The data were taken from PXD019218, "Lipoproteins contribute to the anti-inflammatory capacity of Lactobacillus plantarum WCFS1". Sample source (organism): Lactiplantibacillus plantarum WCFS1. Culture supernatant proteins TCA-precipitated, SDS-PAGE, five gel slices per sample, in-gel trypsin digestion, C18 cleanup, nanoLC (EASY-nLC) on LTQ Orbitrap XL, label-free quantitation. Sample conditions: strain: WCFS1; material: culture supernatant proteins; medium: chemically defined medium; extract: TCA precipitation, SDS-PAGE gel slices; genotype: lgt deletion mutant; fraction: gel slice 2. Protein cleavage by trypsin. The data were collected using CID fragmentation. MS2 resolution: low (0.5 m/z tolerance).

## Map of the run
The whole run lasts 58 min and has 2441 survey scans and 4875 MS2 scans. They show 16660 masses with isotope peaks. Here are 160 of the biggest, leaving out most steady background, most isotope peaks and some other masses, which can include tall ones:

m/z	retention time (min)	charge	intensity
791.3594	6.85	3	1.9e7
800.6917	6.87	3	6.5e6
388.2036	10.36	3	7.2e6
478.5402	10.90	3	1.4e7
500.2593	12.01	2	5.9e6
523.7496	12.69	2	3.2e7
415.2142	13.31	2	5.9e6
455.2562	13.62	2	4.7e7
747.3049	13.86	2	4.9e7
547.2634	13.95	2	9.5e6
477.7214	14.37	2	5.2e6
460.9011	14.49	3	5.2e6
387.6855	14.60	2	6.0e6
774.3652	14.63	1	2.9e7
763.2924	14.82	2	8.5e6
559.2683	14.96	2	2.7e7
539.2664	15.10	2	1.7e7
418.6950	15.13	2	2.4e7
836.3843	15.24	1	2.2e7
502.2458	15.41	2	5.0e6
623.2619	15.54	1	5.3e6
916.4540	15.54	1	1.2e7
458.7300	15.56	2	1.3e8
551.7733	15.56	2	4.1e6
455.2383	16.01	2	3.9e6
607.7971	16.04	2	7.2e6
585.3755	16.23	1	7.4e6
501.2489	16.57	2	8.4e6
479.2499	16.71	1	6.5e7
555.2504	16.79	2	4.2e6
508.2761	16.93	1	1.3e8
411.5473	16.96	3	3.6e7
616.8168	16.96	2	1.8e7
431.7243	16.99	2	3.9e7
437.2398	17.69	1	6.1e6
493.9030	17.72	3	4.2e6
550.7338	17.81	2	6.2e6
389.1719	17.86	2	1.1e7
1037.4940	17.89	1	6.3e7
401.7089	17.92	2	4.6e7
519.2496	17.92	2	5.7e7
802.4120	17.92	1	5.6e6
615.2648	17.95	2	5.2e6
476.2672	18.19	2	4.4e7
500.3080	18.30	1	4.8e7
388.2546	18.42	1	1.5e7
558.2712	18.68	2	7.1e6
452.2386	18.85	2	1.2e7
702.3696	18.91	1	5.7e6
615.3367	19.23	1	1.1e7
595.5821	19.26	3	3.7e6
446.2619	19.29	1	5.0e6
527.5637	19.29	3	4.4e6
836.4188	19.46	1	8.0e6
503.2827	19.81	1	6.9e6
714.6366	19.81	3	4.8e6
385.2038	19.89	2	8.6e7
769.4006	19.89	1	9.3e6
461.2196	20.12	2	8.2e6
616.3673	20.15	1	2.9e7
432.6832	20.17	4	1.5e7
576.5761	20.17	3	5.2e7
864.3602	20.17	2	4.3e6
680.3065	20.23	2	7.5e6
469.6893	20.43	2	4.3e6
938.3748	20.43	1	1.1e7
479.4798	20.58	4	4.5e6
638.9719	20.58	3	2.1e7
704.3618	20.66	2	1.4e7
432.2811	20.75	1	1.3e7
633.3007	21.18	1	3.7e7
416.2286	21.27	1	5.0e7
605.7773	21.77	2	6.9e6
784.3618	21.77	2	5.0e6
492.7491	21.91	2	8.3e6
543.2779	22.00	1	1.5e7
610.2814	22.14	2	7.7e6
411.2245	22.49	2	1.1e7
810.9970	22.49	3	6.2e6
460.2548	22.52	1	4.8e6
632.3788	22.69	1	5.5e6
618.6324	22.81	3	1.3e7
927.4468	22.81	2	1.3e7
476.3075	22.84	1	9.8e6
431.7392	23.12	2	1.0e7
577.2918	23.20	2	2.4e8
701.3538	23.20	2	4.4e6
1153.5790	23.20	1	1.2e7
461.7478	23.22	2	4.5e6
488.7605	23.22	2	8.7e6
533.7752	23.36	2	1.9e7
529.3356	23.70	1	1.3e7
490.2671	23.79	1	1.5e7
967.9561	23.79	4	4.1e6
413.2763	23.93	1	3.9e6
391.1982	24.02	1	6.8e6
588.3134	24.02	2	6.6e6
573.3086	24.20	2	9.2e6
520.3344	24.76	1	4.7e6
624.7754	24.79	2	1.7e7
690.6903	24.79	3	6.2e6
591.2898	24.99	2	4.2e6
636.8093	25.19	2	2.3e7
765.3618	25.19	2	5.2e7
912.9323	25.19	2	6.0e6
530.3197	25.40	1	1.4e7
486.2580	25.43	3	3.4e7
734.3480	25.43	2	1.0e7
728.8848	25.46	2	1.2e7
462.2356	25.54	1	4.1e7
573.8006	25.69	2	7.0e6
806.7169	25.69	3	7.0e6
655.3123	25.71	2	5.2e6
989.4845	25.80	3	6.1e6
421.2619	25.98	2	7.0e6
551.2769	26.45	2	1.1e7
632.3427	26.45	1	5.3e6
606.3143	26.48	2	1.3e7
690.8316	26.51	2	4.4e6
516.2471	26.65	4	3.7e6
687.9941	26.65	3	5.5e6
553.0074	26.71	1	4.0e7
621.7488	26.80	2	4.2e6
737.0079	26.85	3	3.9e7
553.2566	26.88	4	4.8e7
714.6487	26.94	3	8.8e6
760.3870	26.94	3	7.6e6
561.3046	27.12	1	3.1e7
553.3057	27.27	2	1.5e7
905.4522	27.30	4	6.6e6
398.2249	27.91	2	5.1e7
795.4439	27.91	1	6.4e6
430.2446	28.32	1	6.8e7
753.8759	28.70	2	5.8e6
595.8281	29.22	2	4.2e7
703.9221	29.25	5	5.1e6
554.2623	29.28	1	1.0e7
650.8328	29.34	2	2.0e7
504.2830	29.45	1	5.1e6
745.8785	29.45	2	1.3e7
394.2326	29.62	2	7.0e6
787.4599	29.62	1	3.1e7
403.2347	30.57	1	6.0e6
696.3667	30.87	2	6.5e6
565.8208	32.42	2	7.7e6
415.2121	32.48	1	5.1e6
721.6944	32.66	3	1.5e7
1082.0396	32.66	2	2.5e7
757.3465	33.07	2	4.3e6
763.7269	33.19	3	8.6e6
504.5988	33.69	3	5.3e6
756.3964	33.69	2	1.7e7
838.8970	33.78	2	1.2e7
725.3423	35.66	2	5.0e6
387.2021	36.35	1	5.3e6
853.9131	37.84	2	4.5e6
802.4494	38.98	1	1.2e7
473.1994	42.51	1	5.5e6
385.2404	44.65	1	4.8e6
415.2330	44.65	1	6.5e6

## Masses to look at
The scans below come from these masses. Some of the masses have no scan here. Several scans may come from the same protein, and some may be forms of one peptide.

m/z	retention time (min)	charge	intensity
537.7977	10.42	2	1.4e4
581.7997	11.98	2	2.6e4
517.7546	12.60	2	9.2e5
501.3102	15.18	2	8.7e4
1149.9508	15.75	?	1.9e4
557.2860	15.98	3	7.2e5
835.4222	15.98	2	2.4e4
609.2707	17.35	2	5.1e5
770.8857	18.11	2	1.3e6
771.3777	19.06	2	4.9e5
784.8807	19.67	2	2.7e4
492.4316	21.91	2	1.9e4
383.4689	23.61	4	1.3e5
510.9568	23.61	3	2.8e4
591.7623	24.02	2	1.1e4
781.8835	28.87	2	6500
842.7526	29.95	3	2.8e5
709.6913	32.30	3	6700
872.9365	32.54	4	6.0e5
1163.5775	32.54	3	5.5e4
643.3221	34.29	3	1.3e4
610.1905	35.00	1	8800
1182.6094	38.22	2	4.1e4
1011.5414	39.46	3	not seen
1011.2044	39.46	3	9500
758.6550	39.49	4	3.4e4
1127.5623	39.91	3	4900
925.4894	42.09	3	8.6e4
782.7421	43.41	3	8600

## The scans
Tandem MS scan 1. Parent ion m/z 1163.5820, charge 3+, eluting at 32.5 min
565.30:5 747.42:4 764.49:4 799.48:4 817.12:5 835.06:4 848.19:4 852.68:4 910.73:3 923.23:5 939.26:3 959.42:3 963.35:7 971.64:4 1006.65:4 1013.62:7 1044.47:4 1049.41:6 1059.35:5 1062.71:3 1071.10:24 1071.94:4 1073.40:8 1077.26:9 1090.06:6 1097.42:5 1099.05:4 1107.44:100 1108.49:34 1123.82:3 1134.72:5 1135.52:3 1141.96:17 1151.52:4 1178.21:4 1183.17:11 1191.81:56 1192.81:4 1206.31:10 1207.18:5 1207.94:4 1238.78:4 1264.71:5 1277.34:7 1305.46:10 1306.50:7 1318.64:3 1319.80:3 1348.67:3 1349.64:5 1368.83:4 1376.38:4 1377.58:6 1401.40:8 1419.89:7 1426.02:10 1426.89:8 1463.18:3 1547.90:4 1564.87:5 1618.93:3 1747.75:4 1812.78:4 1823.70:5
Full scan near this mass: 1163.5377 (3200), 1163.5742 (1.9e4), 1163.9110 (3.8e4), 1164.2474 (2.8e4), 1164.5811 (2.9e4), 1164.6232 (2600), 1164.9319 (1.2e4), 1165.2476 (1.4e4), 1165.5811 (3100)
Putative IDs: {"GYVSEDLAKNPTTGKDFTTDAAVPSAVDYNLTK": "99%"}
Protein: Oligopeptide ABC transporter, substrate binding protein (oppA, F9UN51)
Ion assignments: 817.12 b8-18, 923.23 y8, 963.35 b9, 1059.35 b10-18, 1071.10 b20^2+, 1077.26 b10, 1107.44 y10 or y21^2+, 1141.96 b22^2+, 1183.17 b23-17^2+, 1191.81 b23^2+, 1206.31 y11 or y23^2+, 1277.34 y12, 1376.38 b13, 1426.02 b28^2+, 1812.78 y17, 1823.70 b17

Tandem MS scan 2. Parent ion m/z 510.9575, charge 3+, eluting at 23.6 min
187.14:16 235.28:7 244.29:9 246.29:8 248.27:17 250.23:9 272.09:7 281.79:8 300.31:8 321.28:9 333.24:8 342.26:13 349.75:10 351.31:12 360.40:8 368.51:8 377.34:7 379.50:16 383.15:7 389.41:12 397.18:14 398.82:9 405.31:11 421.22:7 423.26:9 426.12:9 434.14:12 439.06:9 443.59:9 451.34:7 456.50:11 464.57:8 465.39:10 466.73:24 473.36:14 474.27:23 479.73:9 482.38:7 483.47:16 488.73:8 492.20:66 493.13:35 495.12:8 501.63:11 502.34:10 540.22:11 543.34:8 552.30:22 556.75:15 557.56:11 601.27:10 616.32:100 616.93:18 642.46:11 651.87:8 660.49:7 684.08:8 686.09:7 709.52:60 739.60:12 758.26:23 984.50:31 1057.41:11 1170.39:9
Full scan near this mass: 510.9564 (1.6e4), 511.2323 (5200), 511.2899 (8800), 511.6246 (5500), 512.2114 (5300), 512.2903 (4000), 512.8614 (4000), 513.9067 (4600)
Putative IDs: {"LWKEGLKEIGETK": "95%"}
Protein: Oligopeptide ABC transporter, substrate binding protein (oppA, F9UN51)
Ion assignments: 248.27 y2, 272.09 a2, 300.31 b2, 377.34 y3, 434.14 y4, 540.22 b4-17 or b9-18^2+, 552.30 y10^2+, 616.32 y11^2+, 642.46 b11^2+, 684.08 b12-18^2+, 709.52 y12^2+, 984.50 b8

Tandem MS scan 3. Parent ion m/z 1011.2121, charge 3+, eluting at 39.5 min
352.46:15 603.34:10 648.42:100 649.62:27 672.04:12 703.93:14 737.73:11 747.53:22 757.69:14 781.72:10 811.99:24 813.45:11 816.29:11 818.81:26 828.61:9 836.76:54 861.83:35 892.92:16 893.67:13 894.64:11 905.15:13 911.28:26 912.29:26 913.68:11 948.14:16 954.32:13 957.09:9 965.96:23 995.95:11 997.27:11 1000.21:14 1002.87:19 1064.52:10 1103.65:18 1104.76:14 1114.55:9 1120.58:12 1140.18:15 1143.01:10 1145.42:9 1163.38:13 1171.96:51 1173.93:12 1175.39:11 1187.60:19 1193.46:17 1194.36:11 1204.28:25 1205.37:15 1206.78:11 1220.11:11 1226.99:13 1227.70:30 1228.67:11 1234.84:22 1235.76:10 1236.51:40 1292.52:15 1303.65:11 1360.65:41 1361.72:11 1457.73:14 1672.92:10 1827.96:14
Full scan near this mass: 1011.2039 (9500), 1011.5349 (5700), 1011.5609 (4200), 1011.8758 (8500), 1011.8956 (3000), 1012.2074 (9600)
Putative IDs: {"ATEFIQGGWEKLPGLTVTNQNVPFKTR": "99%"}
Protein: Oligopeptide ABC transporter, substrate binding protein (oppA, F9UN51)
Ion assignments: 648.42 y5, 649.62 y5 isotope, 747.53 y6, 781.72 y21^3+, 836.76 y15^2+, 861.83 y7 or y23^3+, 892.92 y16^2+, 957.09 y17^2+, 1103.65 y9, 1104.76 y9 isotope, 1114.55 y19^2+, 1143.01 b21^2+ or y20^2+, 1171.96 y21^2+, 1187.60 y10-17, 1292.52 y23^2+, 1303.65 y11, 1360.65 b12, 1361.72 b12 isotope, 1457.73 b13, 1827.96 b17

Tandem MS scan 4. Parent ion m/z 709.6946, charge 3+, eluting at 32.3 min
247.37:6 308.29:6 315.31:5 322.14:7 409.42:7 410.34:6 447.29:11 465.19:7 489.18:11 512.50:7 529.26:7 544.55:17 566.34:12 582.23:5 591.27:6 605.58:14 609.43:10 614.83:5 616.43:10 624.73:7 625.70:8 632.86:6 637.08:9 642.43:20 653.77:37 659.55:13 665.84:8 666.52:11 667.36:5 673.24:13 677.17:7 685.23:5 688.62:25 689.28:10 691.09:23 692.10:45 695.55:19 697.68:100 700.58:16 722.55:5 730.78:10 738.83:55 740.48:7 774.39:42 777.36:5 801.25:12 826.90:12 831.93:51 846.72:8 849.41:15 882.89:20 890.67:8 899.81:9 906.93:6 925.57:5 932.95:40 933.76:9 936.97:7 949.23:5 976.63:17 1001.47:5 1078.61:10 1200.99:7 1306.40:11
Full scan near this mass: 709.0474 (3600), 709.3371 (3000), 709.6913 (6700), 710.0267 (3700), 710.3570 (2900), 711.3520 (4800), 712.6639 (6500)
Putative IDs: {"DFTTDAAVPSAVDYNLTKAK": "90%"}
Protein: Oligopeptide ABC transporter, substrate binding protein (oppA, F9UN51)
Ion assignments: 447.29 y4, 465.19 b4, 605.58 y11^2+, 637.08 b13-18^2+, 653.77 y12^2+, 738.83 y14^2+, 774.39 y15^2+, 831.93 y16^2+, 932.95 y18^2+

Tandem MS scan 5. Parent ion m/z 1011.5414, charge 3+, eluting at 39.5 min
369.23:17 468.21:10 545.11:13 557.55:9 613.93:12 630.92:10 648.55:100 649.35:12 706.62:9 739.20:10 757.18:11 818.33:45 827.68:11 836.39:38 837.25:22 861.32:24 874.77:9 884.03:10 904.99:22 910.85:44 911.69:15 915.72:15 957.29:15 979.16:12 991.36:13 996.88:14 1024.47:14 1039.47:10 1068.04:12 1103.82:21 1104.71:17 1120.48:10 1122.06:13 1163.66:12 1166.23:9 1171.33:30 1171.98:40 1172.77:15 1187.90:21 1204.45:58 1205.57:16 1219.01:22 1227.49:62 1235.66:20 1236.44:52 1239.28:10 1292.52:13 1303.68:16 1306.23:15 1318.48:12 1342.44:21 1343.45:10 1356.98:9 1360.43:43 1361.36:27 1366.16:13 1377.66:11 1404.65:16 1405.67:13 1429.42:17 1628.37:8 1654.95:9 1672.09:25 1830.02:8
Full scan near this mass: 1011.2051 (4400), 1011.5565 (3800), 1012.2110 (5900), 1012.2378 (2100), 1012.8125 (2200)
Relative to scan 3, the neutral mass is about 0.99 Da heavier. The peaks in common include scan 3's y5, y11, y15^2+, y17^2+, y21^2+ and y23^2+.
Putative IDs: {"ATEFIQ[Deamidated]GGWEKLPGLTVTNQNVPFKTR": "65%", "ATEFIQGGWEKLPGLTVTNQNVPFKTR as its M+1 isotope": "15%", "another sequence or form": "20%"}
Protein: Oligopeptide ABC transporter, substrate binding protein (oppA, F9UN51), if the peptide is right
Ion assignments (best match): 648.55 y5, 836.39 y15^2+, 861.32 y7, 884.03 y16-18^2+, 957.29 y17^2+, 991.36 b9, 1120.48 b10, 1171.98 y21^2+, 1204.45 y10, 1205.57 y10 isotope, 1236.44 y22^2+, 1292.52 y23^2+, 1303.68 y11, 1306.23 b24-18^2+, 1366.16 y24^2+, 1404.65 y12, 1405.67 y12 isotope

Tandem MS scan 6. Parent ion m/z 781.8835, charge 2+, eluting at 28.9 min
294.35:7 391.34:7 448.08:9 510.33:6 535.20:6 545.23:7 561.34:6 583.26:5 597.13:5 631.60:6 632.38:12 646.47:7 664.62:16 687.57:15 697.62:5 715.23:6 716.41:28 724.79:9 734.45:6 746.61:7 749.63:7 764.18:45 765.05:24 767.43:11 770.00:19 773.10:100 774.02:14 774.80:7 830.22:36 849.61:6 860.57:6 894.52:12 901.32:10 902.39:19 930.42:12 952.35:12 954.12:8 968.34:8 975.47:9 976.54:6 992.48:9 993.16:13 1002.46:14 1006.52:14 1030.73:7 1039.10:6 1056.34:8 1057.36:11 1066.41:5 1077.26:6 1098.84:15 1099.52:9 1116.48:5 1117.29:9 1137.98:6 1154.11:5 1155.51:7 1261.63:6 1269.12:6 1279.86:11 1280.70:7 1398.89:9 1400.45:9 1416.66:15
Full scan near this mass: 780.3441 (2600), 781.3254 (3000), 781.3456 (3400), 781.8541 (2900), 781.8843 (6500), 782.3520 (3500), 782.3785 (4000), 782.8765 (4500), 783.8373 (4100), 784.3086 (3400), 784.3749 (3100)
Putative IDs: {"GIIYNTAGSN[Deamidated]YNFK": "90%"}
Protein: Oligopeptide ABC transporter, substrate binding protein (oppA, F9UN51)
Ion assignments: 294.35 y2, 561.34 b5, 715.23 b7-18, 716.41 b7-17, 773.10 parent-18^2+, 830.22 y7, 860.57 b9-17, 901.32 y8, 975.47 b10-17, 976.54 b10-17 isotope, 992.48 b10, 1002.46 y9, 1099.52 y10-17, 1116.48 y10, 1155.51 b11, 1261.63 y11-18, 1416.66 b13

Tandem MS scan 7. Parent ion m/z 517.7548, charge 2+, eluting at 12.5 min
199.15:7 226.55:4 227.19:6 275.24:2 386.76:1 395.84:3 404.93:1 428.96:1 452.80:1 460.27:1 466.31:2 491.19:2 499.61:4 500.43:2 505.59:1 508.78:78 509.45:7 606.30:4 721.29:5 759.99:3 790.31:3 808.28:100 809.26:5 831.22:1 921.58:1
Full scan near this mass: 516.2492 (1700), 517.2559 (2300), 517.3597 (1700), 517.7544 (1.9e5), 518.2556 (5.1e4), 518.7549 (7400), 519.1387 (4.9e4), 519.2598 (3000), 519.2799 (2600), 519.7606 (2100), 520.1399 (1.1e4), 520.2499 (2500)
Putative IDs: {"LLSDDTDAGK": "99%"}
Protein: Oligopeptide ABC transporter, substrate binding protein (oppA, F9UN51)
Ion assignments: 199.15 a2, 227.19 b2, 275.24 y3, 395.84 y8-18^2+, 508.78 parent-18^2+, 606.30 y6, 721.29 y7, 790.31 y8-18, 808.28 y8, 809.26 y8 isotope

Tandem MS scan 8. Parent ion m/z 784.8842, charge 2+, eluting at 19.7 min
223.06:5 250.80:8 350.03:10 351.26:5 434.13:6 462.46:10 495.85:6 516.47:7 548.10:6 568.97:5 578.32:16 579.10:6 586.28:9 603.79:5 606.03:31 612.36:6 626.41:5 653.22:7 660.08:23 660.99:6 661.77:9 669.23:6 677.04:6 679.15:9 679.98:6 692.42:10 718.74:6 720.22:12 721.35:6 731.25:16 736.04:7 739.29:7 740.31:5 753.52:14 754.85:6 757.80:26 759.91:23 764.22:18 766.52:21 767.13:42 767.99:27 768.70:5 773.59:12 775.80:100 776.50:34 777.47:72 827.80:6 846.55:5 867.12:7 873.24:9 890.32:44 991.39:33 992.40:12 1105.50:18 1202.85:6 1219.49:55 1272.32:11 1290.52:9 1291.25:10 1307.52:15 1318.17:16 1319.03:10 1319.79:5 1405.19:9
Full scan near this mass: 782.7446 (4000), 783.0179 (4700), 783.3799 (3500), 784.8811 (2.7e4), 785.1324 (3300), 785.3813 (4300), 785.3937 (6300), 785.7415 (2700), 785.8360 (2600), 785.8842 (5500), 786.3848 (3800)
Putative IDs: {"SYVNNTLGNGSTVS[Formyl]K": "80%", "SYVNNTLGNGS[Formyl]TVSK": "5%"}
Protein: Oligopeptide ABC transporter, substrate binding protein (oppA, F9UN51)
Ion assignments (best match): 223.06 a2, 350.03 b3, 578.32 b5, 606.03 y6, 679.15 b6, 720.22 y7, 721.35 y7 isotope, 775.80 parent-18^2+, 777.47 y8, 873.24 y9-17, 890.32 y9, 991.39 y10, 992.40 y10 isotope, 1105.50 y11, 1219.49 y12, 1290.52 b13-17, 1307.52 b13

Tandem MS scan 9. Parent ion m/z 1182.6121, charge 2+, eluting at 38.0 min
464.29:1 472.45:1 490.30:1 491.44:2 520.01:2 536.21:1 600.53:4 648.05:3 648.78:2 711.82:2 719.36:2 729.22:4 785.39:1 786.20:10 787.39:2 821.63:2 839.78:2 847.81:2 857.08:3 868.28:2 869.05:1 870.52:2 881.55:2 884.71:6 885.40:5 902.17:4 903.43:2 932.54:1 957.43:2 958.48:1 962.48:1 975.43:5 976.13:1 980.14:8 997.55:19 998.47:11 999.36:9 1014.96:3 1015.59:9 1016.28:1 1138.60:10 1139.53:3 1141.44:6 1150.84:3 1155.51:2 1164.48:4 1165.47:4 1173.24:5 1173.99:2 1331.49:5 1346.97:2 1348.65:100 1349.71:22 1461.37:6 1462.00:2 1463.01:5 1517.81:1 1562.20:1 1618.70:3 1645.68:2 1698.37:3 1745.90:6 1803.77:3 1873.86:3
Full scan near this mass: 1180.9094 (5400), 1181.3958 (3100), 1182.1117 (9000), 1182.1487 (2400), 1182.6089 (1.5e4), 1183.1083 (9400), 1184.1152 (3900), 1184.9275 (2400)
Putative IDs: {"QLM[Oxidation]NDQGVIPIYQQASATLTR as its M+1 isotope": "85%", "another sequence or form": "15%"}
Protein: Oligopeptide ABC transporter, substrate binding protein (oppA, F9UN51)
Ion assignments: 719.36 y7, 729.22 b6-17, 786.20 b7-17, 787.39 b7-17 isotope, 885.40 b8-17, 902.17 b8, 957.43 y9-18, 975.43 y9, 997.55 b9-18, 1015.59 b9, 1138.60 y10, 1139.53 y10 isotope, 1173.24 parent-18^2+, 1348.65 y12, 1349.71 y12 isotope, 1745.90 y16, 1873.86 b17

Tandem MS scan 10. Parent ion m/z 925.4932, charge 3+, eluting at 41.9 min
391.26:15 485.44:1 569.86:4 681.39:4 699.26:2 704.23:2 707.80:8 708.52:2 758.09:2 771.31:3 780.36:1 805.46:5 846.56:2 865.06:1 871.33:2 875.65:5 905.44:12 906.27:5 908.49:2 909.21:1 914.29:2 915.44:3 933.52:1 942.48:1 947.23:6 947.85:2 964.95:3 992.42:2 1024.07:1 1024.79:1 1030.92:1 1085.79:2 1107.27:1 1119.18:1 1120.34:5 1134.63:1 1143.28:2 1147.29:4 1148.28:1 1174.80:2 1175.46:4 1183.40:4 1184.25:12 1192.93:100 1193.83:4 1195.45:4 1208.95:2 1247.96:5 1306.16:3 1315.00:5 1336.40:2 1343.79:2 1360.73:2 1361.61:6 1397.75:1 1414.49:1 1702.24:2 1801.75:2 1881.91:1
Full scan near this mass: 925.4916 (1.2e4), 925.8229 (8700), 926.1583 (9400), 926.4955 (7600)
Against scan 3, this peptide measures about 257.16 Da lighter. The peaks in common include that scan's b12. Shifted by that mass, divided by the ion's charge: that scan's y5 to 391.26 (y3 here), y9 to 846.56 (y7 here), y15^2+ to 707.80 (y13^2+ here).
Putative IDs: {"ATEFIQGGWEKLPGLTVTNQNVPFK": "98%"}
Protein: Oligopeptide ABC transporter, substrate binding protein (oppA, F9UN51)
Ion assignments: 391.26 y3, 707.80 y13^2+, 805.46 b15-18^2+, 846.56 y7, 905.44 b17-18^2+, 964.95 b18^2+, 1192.93 b22^2+, 1315.00 b24^2+, 1360.73 b12

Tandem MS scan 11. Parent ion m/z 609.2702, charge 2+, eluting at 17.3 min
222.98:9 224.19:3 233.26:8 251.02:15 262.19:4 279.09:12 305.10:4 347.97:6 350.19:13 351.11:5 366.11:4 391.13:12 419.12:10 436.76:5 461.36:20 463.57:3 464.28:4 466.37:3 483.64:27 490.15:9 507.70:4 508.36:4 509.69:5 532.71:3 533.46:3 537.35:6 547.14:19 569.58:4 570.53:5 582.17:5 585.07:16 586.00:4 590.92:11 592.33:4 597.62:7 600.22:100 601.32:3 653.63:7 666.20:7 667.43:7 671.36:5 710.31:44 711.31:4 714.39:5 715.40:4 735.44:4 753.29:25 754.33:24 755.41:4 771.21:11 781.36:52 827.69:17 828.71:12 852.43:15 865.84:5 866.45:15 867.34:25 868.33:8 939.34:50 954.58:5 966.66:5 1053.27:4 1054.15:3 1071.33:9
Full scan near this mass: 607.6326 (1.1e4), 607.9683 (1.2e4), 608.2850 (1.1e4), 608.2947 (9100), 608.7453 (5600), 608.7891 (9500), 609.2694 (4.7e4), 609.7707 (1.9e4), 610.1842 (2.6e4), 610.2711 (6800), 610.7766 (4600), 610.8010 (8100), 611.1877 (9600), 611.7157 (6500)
Putative IDs: {"YDSAAYDDAVK": "99%"}
Protein: Oligopeptide ABC transporter, substrate binding protein (oppA, F9UN51)
Ion assignments: 251.02 a2, 279.09 b2, 366.11 b3, 391.13 y7^2+, 419.12 b4-18, 461.36 y9-18^2+, 490.15 b5-18, 547.14 y5, 600.22 parent-18^2+, 671.36 b6, 710.31 y6, 711.31 y6 isotope, 781.36 y7, 852.43 y8, 939.34 y9, 1071.33 b10

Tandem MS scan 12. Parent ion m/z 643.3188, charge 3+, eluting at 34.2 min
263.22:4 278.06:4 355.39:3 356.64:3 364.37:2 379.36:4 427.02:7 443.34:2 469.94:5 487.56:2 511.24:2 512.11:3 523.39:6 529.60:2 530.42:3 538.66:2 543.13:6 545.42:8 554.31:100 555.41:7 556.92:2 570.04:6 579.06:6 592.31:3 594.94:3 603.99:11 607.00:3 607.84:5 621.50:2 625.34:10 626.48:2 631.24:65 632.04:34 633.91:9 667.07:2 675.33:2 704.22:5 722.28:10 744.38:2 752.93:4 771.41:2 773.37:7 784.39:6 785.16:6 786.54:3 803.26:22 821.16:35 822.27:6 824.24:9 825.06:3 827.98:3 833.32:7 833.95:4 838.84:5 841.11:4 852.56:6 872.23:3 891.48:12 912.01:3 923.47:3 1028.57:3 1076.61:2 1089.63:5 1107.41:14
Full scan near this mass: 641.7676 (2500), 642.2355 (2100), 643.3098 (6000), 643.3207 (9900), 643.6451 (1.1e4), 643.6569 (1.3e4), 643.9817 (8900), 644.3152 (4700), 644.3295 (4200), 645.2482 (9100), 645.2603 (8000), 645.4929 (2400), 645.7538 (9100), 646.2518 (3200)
Putative IDs: {"DFTTDAAVPSAVDYNLTK": "90%"}
Protein: Oligopeptide ABC transporter, substrate binding protein (oppA, F9UN51)
Ion assignments: 554.31 y10^2+, 603.99 y11^2+, 704.22 b7-18, 722.28 b7, 803.26 b8-18, 821.16 b8, 822.27 b8 isotope, 824.24 y16-18^2+, 833.32 y16^2+, 891.48 b17^2+, 923.47 y8, 1107.41 y10

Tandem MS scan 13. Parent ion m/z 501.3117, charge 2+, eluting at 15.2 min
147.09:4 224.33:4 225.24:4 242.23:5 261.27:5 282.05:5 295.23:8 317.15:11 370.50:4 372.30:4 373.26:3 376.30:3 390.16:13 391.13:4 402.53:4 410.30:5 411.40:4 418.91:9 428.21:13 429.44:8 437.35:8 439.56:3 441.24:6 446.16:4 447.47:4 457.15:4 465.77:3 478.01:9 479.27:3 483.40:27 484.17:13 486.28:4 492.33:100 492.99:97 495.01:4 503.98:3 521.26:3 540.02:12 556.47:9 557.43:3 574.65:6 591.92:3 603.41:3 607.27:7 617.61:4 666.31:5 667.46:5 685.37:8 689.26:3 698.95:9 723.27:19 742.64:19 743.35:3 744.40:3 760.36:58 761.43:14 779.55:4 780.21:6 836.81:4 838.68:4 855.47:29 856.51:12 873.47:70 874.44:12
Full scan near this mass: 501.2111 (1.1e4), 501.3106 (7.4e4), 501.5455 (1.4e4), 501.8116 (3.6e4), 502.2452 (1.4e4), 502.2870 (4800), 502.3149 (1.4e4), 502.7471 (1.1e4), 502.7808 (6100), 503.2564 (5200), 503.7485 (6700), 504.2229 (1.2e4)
Putative IDs: {"KLWKEGLK": "98%"}
Protein: Oligopeptide ABC transporter, substrate binding protein (oppA, F9UN51)
Ion assignments: 147.09 y1, 225.24 b2-17, 317.15 y3, 410.30 b3-18, 428.21 b3, 437.35 y7^2+, 446.16 y4, 492.33 parent-18^2+, 685.37 b5, 743.35 y6-17, 760.36 y6, 761.43 y6 isotope, 855.47 b7, 856.51 b7 isotope, 873.47 y7, 874.44 y7 isotope

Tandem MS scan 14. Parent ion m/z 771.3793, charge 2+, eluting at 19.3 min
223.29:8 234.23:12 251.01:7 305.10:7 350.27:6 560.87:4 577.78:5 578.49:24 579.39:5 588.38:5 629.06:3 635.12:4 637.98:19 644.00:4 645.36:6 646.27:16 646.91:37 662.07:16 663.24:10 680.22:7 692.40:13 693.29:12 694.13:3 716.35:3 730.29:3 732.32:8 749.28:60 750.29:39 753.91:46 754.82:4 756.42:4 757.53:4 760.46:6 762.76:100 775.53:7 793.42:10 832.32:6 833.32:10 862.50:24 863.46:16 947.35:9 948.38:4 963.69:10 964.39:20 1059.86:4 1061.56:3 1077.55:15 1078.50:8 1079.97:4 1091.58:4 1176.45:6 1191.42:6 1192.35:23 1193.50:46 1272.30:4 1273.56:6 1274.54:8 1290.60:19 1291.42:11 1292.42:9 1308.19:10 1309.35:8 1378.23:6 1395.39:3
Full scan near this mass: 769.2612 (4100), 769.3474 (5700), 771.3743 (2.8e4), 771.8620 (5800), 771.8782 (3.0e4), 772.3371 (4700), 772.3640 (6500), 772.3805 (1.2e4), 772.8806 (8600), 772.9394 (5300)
Putative IDs: {"SYVN[Deamidated]NTLGNGSTVSK": "60%", "SYVNN[Deamidated]TLGNGSTVSK": "35%"}
Protein: Oligopeptide ABC transporter, substrate binding protein (oppA, F9UN51)
Ion assignments (best match): 223.29 a2, 234.23 y2, 251.01 b2, 350.27 b3, 578.49 y6, 646.27 y13^2+, 680.22 b6, 692.40 y7, 732.32 y8-17, 749.28 y8, 762.76 parent-18^2+, 775.53 b7-18, 793.42 b7, 832.32 b8-18, 833.32 b8-17, 862.50 y9, 863.46 y9 isotope, 947.35 b9-17, 948.38 b9-17 isotope, 963.69 y10, 964.39 b9, 1077.55 y11, 1078.50 y11 isotope, 1091.58 b11-17, 1191.42 b12-18, 1192.35 y12 or b12-17, 1273.56 y13-18, 1274.54 y13-17, 1290.60 b13-18, 1291.42 b13-18 isotope

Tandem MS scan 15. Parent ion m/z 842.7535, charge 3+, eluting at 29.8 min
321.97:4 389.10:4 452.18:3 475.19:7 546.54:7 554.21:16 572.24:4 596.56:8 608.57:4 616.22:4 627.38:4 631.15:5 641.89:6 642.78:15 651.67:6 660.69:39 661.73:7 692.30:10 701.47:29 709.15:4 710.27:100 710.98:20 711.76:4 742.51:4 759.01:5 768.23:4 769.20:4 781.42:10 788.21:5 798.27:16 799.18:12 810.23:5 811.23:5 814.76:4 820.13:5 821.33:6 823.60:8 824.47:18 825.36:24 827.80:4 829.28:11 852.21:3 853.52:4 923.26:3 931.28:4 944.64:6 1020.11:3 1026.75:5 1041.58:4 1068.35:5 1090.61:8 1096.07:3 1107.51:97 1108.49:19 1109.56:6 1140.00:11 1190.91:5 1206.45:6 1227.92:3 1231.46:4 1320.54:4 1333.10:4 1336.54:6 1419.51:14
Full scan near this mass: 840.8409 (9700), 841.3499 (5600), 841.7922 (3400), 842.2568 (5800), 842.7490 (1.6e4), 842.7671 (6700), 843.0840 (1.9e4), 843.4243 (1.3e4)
Relative to scan 12, the neutral mass is about 598.30 Da heavier. The peaks in common include scan 12's y8, y10 and y10^2+. Shifted by that mass: scan 12's b7 to 1320.54 (b13 here), b8 to 1419.51 (b14 here).
Putative IDs: {"NPTTGKDFTTDAAVPSAVDYNLTK": "90%"}
Protein: Oligopeptide ABC transporter, substrate binding protein (oppA, F9UN51)
Ion assignments: 475.19 y4, 554.21 y10^2+, 660.69 b13^2+, 701.47 b14-18^2+, 710.27 b14^2+, 759.01 b15^2+, 824.47 y16-18^2+, 829.28 b17-17^2+ or b17-18^2+, 852.21 y7, 923.26 y8, 1107.51 y10, 1108.49 y10 isotope, 1140.00 b22^2+, 1231.46 b12-18, 1320.54 b13, 1419.51 b14

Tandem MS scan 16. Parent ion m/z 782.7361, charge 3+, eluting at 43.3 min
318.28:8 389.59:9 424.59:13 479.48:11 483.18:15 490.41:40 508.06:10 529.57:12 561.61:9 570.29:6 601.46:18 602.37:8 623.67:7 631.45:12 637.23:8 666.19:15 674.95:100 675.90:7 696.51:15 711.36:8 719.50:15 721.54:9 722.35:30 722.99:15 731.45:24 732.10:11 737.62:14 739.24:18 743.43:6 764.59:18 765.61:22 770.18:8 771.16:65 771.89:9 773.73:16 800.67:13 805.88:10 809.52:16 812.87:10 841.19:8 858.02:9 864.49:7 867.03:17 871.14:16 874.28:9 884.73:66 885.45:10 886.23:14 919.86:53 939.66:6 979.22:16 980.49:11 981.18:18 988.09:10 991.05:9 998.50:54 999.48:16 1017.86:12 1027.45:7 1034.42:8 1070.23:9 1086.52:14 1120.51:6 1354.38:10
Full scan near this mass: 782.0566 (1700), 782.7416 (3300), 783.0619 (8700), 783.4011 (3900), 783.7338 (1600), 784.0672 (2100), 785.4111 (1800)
Putative IDs: {"[Gln->pyro-Glu]-QLM[Oxidation]NDQGVIPIYQQASATLTR": "99%"}
Protein: Oligopeptide ABC transporter, substrate binding protein (oppA, F9UN51)
Ion assignments: 424.59 y8^2+, 490.41 y4, 561.61 y5 or y10-17^2+, 570.29 y10^2+, 601.46 b5, 602.37 b5 isotope, 631.45 y6-17, 674.95 y12^2+, 711.36 b6-18, 719.50 y7, 731.45 y13^2+, 809.52 y15^2+, 841.19 b15-18^2+, 864.49 y16-18^2+, 884.73 b16-18^2+, 885.45 b8, 919.86 b17-18^2+, 980.49 b9-18, 988.09 y18^2+, 998.50 b9, 999.48 b9 isotope, 1086.52 b20^2+, 1120.51 y10-18

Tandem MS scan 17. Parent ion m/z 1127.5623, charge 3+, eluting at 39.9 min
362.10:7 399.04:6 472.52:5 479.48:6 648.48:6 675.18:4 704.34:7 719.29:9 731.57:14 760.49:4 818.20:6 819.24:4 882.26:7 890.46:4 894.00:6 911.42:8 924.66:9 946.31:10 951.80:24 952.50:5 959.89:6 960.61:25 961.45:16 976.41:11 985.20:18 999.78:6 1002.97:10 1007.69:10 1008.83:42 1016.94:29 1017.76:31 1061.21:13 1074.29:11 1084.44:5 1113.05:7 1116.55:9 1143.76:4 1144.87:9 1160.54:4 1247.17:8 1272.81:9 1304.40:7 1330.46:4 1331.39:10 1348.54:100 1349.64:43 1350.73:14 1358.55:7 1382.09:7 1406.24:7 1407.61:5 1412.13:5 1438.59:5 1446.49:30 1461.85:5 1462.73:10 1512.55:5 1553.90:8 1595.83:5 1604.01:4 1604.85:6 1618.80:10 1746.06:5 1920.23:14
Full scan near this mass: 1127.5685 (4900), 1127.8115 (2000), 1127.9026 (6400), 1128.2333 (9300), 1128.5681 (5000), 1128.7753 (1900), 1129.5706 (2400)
Against scan 16, the neutral mass is about 1034.48 Da heavier. Shared peaks include that scan's y7 and y13^2+. Shifted by that mass, divided by the ion's charge: scan 16's b20^2+ to 1604.01 (b29^2+ here).
Putative IDs: {"WADM[Oxidation]VAAEKQLM[Oxidation]NDQGVIPIYQQASATLTR": "90%"}
Protein: Oligopeptide ABC transporter, substrate binding protein (oppA, F9UN51)
Ion assignments: 648.48 y6, 719.29 y7, 731.57 y13^2+, 882.26 b15^2+, 890.46 b8, 951.80 b17-18^2+ or b17-17^2+, 960.61 b17^2+, 1016.94 b18^2+, 1113.05 b20-18^2+, 1331.39 b23^2+, 1348.54 y12, 1349.64 y12 isotope, 1382.09 y25^2+, 1446.49 b26^2+, 1461.85 y13, 1604.01 b29^2+, 1618.80 b14-17, 1746.06 y16

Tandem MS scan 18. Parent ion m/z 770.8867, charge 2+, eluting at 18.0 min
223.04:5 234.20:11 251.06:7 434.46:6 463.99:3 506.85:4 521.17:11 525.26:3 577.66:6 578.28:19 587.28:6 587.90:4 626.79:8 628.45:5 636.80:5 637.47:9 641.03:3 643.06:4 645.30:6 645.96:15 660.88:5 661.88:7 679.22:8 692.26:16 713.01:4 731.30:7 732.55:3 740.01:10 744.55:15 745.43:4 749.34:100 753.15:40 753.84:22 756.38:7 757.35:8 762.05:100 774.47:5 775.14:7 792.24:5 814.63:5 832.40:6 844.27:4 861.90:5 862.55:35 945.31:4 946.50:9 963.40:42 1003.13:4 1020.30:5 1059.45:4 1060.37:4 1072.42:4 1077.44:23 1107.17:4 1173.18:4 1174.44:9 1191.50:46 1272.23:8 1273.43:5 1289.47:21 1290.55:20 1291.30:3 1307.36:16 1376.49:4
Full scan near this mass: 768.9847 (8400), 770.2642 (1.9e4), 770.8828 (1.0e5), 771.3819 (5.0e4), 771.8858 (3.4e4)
Putative IDs: {"SYVNNTLGNGSTVSK": "99%"}
Protein: Oligopeptide ABC transporter, substrate binding protein (oppA, F9UN51)
Ion assignments: 223.04 a2, 234.20 y2, 251.06 b2, 463.99 b4, 521.17 y5, 578.28 y6 or b5, 645.96 y13^2+, 679.22 b6, 692.26 y7, 731.30 y8-18, 749.34 y8, 762.05 parent-18^2+, 792.24 b7, 832.40 b8-17, 844.27 y9-18, 862.55 y9, 945.31 b9-18, 963.40 y10, 1020.30 b10, 1059.45 y11-18, 1060.37 y11-17, 1077.44 y11, 1174.44 y12-17, 1191.50 y12, 1289.47 b13-18, 1376.49 b14-18

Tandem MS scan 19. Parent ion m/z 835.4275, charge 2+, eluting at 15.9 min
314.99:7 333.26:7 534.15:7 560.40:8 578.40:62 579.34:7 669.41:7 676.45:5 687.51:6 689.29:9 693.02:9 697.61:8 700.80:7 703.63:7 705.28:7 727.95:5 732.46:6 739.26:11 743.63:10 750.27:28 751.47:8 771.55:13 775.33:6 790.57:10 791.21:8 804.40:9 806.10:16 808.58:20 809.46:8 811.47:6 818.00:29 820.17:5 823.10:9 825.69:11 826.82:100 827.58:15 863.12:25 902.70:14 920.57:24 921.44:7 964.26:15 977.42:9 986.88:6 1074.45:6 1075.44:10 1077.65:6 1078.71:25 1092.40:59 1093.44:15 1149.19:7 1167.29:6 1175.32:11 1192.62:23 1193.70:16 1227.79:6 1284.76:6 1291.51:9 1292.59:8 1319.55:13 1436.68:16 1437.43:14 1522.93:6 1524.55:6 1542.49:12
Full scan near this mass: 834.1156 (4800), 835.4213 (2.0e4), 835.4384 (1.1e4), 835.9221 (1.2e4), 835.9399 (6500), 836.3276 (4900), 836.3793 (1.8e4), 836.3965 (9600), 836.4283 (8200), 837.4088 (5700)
Putative IDs: {"KSYVNNTLGN[Deamidated]GSTVSK": "99%"}
Protein: Oligopeptide ABC transporter, substrate binding protein (oppA, F9UN51)
Ion assignments: 333.26 y3, 560.40 y6-18, 578.40 y6, 579.34 y6 isotope, 669.41 b13^2+, 689.29 b6-17, 727.95 y14^2+, 732.46 y8-18, 750.27 y8, 751.47 y8 isotope, 771.55 y15^2+, 826.82 parent-18^2+, 920.57 b8, 921.44 b8 isotope, 964.26 y10, 977.42 b9, 1074.45 b10-18, 1075.44 b10-17, 1078.71 y11, 1092.40 b10, 1093.44 b10 isotope, 1192.62 y12, 1193.70 y12 isotope, 1291.51 y13, 1292.59 y13 isotope, 1319.55 b13-18, 1436.68 b14, 1524.55 y15-17

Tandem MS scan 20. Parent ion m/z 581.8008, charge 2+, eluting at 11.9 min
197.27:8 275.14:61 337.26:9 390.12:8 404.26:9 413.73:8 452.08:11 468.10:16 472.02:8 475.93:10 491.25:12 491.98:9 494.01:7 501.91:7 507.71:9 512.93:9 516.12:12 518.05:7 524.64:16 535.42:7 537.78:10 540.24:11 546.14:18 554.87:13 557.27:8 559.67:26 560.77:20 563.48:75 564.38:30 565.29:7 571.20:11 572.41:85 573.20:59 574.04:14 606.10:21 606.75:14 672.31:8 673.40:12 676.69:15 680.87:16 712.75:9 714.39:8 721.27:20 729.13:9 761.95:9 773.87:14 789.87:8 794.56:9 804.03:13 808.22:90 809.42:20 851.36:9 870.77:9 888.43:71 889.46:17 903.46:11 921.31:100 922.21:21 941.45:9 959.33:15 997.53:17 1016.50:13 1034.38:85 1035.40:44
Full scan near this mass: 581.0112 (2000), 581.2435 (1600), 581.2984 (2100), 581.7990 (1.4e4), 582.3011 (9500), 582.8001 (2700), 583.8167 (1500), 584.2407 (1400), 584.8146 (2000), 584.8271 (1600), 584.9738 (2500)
Compared with scan 7, this peptide measures about 128.09 Da heavier. Shared peaks include that scan's y3, y6, y7 and y8.
Putative IDs: {"KLLSDDTDAGK": "99%"}
Protein: Oligopeptide ABC transporter, substrate binding protein (oppA, F9UN51)
Ion assignments: 275.14 y3, 337.26 b3-18, 390.12 y4, 491.25 y5, 518.05 y10^2+, 540.24 b5-17, 557.27 b5, 572.41 parent-18^2+, 606.10 y6, 672.31 b6, 721.27 y7, 808.22 y8, 888.43 b8, 889.46 b8 isotope, 921.31 y9, 922.21 y9 isotope, 941.45 b9-18, 959.33 b9, 1016.50 b10, 1034.38 y10, 1035.40 y10 isotope

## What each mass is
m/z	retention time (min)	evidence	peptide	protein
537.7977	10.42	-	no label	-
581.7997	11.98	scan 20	KLLSDDTDAGK	oppA
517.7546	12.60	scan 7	LLSDDTDAGK	oppA
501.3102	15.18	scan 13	KLWKEGLK	oppA
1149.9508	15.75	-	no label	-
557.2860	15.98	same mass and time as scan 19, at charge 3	KSYVNNTLGN[Deamidated]GSTVSK	oppA
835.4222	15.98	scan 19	KSYVNNTLGN[Deamidated]GSTVSK	oppA
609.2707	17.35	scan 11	YDSAAYDDAVK	oppA
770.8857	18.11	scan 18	SYVNNTLGNGSTVSK	oppA
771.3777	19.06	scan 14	SYVN[Deamidated]NTLGNGSTVSK (site uncertain)	oppA
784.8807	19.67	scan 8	SYVNNTLGNGSTVS[Formyl]K (site uncertain)	oppA
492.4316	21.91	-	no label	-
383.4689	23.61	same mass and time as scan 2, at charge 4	LWKEGLKEIGETK	oppA
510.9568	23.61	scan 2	LWKEGLKEIGETK	oppA
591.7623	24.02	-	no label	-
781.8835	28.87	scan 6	GIIYNTAGSN[Deamidated]YNFK	oppA
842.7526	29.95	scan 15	NPTTGKDFTTDAAVPSAVDYNLTK	oppA
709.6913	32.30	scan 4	DFTTDAAVPSAVDYNLTKAK	oppA
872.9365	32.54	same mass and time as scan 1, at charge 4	GYVSEDLAKNPTTGKDFTTDAAVPSAVDYNLTK	oppA
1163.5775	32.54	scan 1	GYVSEDLAKNPTTGKDFTTDAAVPSAVDYNLTK	oppA
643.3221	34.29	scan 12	DFTTDAAVPSAVDYNLTK	oppA
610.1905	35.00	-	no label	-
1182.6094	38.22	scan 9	QLM[Oxidation]NDQGVIPIYQQASATLTR as its M+1 isotope	oppA
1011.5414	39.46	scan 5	ATEFIQ[Deamidated]GGWEKLPGLTVTNQNVPFKTR (uncertain)	oppA, if the peptide is right
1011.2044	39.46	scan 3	ATEFIQGGWEKLPGLTVTNQNVPFKTR	oppA
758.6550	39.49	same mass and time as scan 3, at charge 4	ATEFIQGGWEKLPGLTVTNQNVPFKTR	oppA
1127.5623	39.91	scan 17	WADM[Oxidation]VAAEKQLM[Oxidation]NDQGVIPIYQQASATLTR	oppA
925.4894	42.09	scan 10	ATEFIQGGWEKLPGLTVTNQNVPFK	oppA
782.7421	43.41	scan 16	[Gln->pyro-Glu]-QLM[Oxidation]NDQGVIPIYQQASATLTR	oppA

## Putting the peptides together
- Scans 1, 2, 3, 4, 6, 7, 8, 9, 10, 11, 12, 13, 14, 15, 16, 17, 18, 19 and 20: 16 peptides of Oligopeptide ABC transporter, substrate binding protein (oppA, F9UN51). These scans cover residues 324-388, 392-402, 404-430, 471-481, 495-524 and 529-542 of its 547 residues. Scan 5 may belong here too.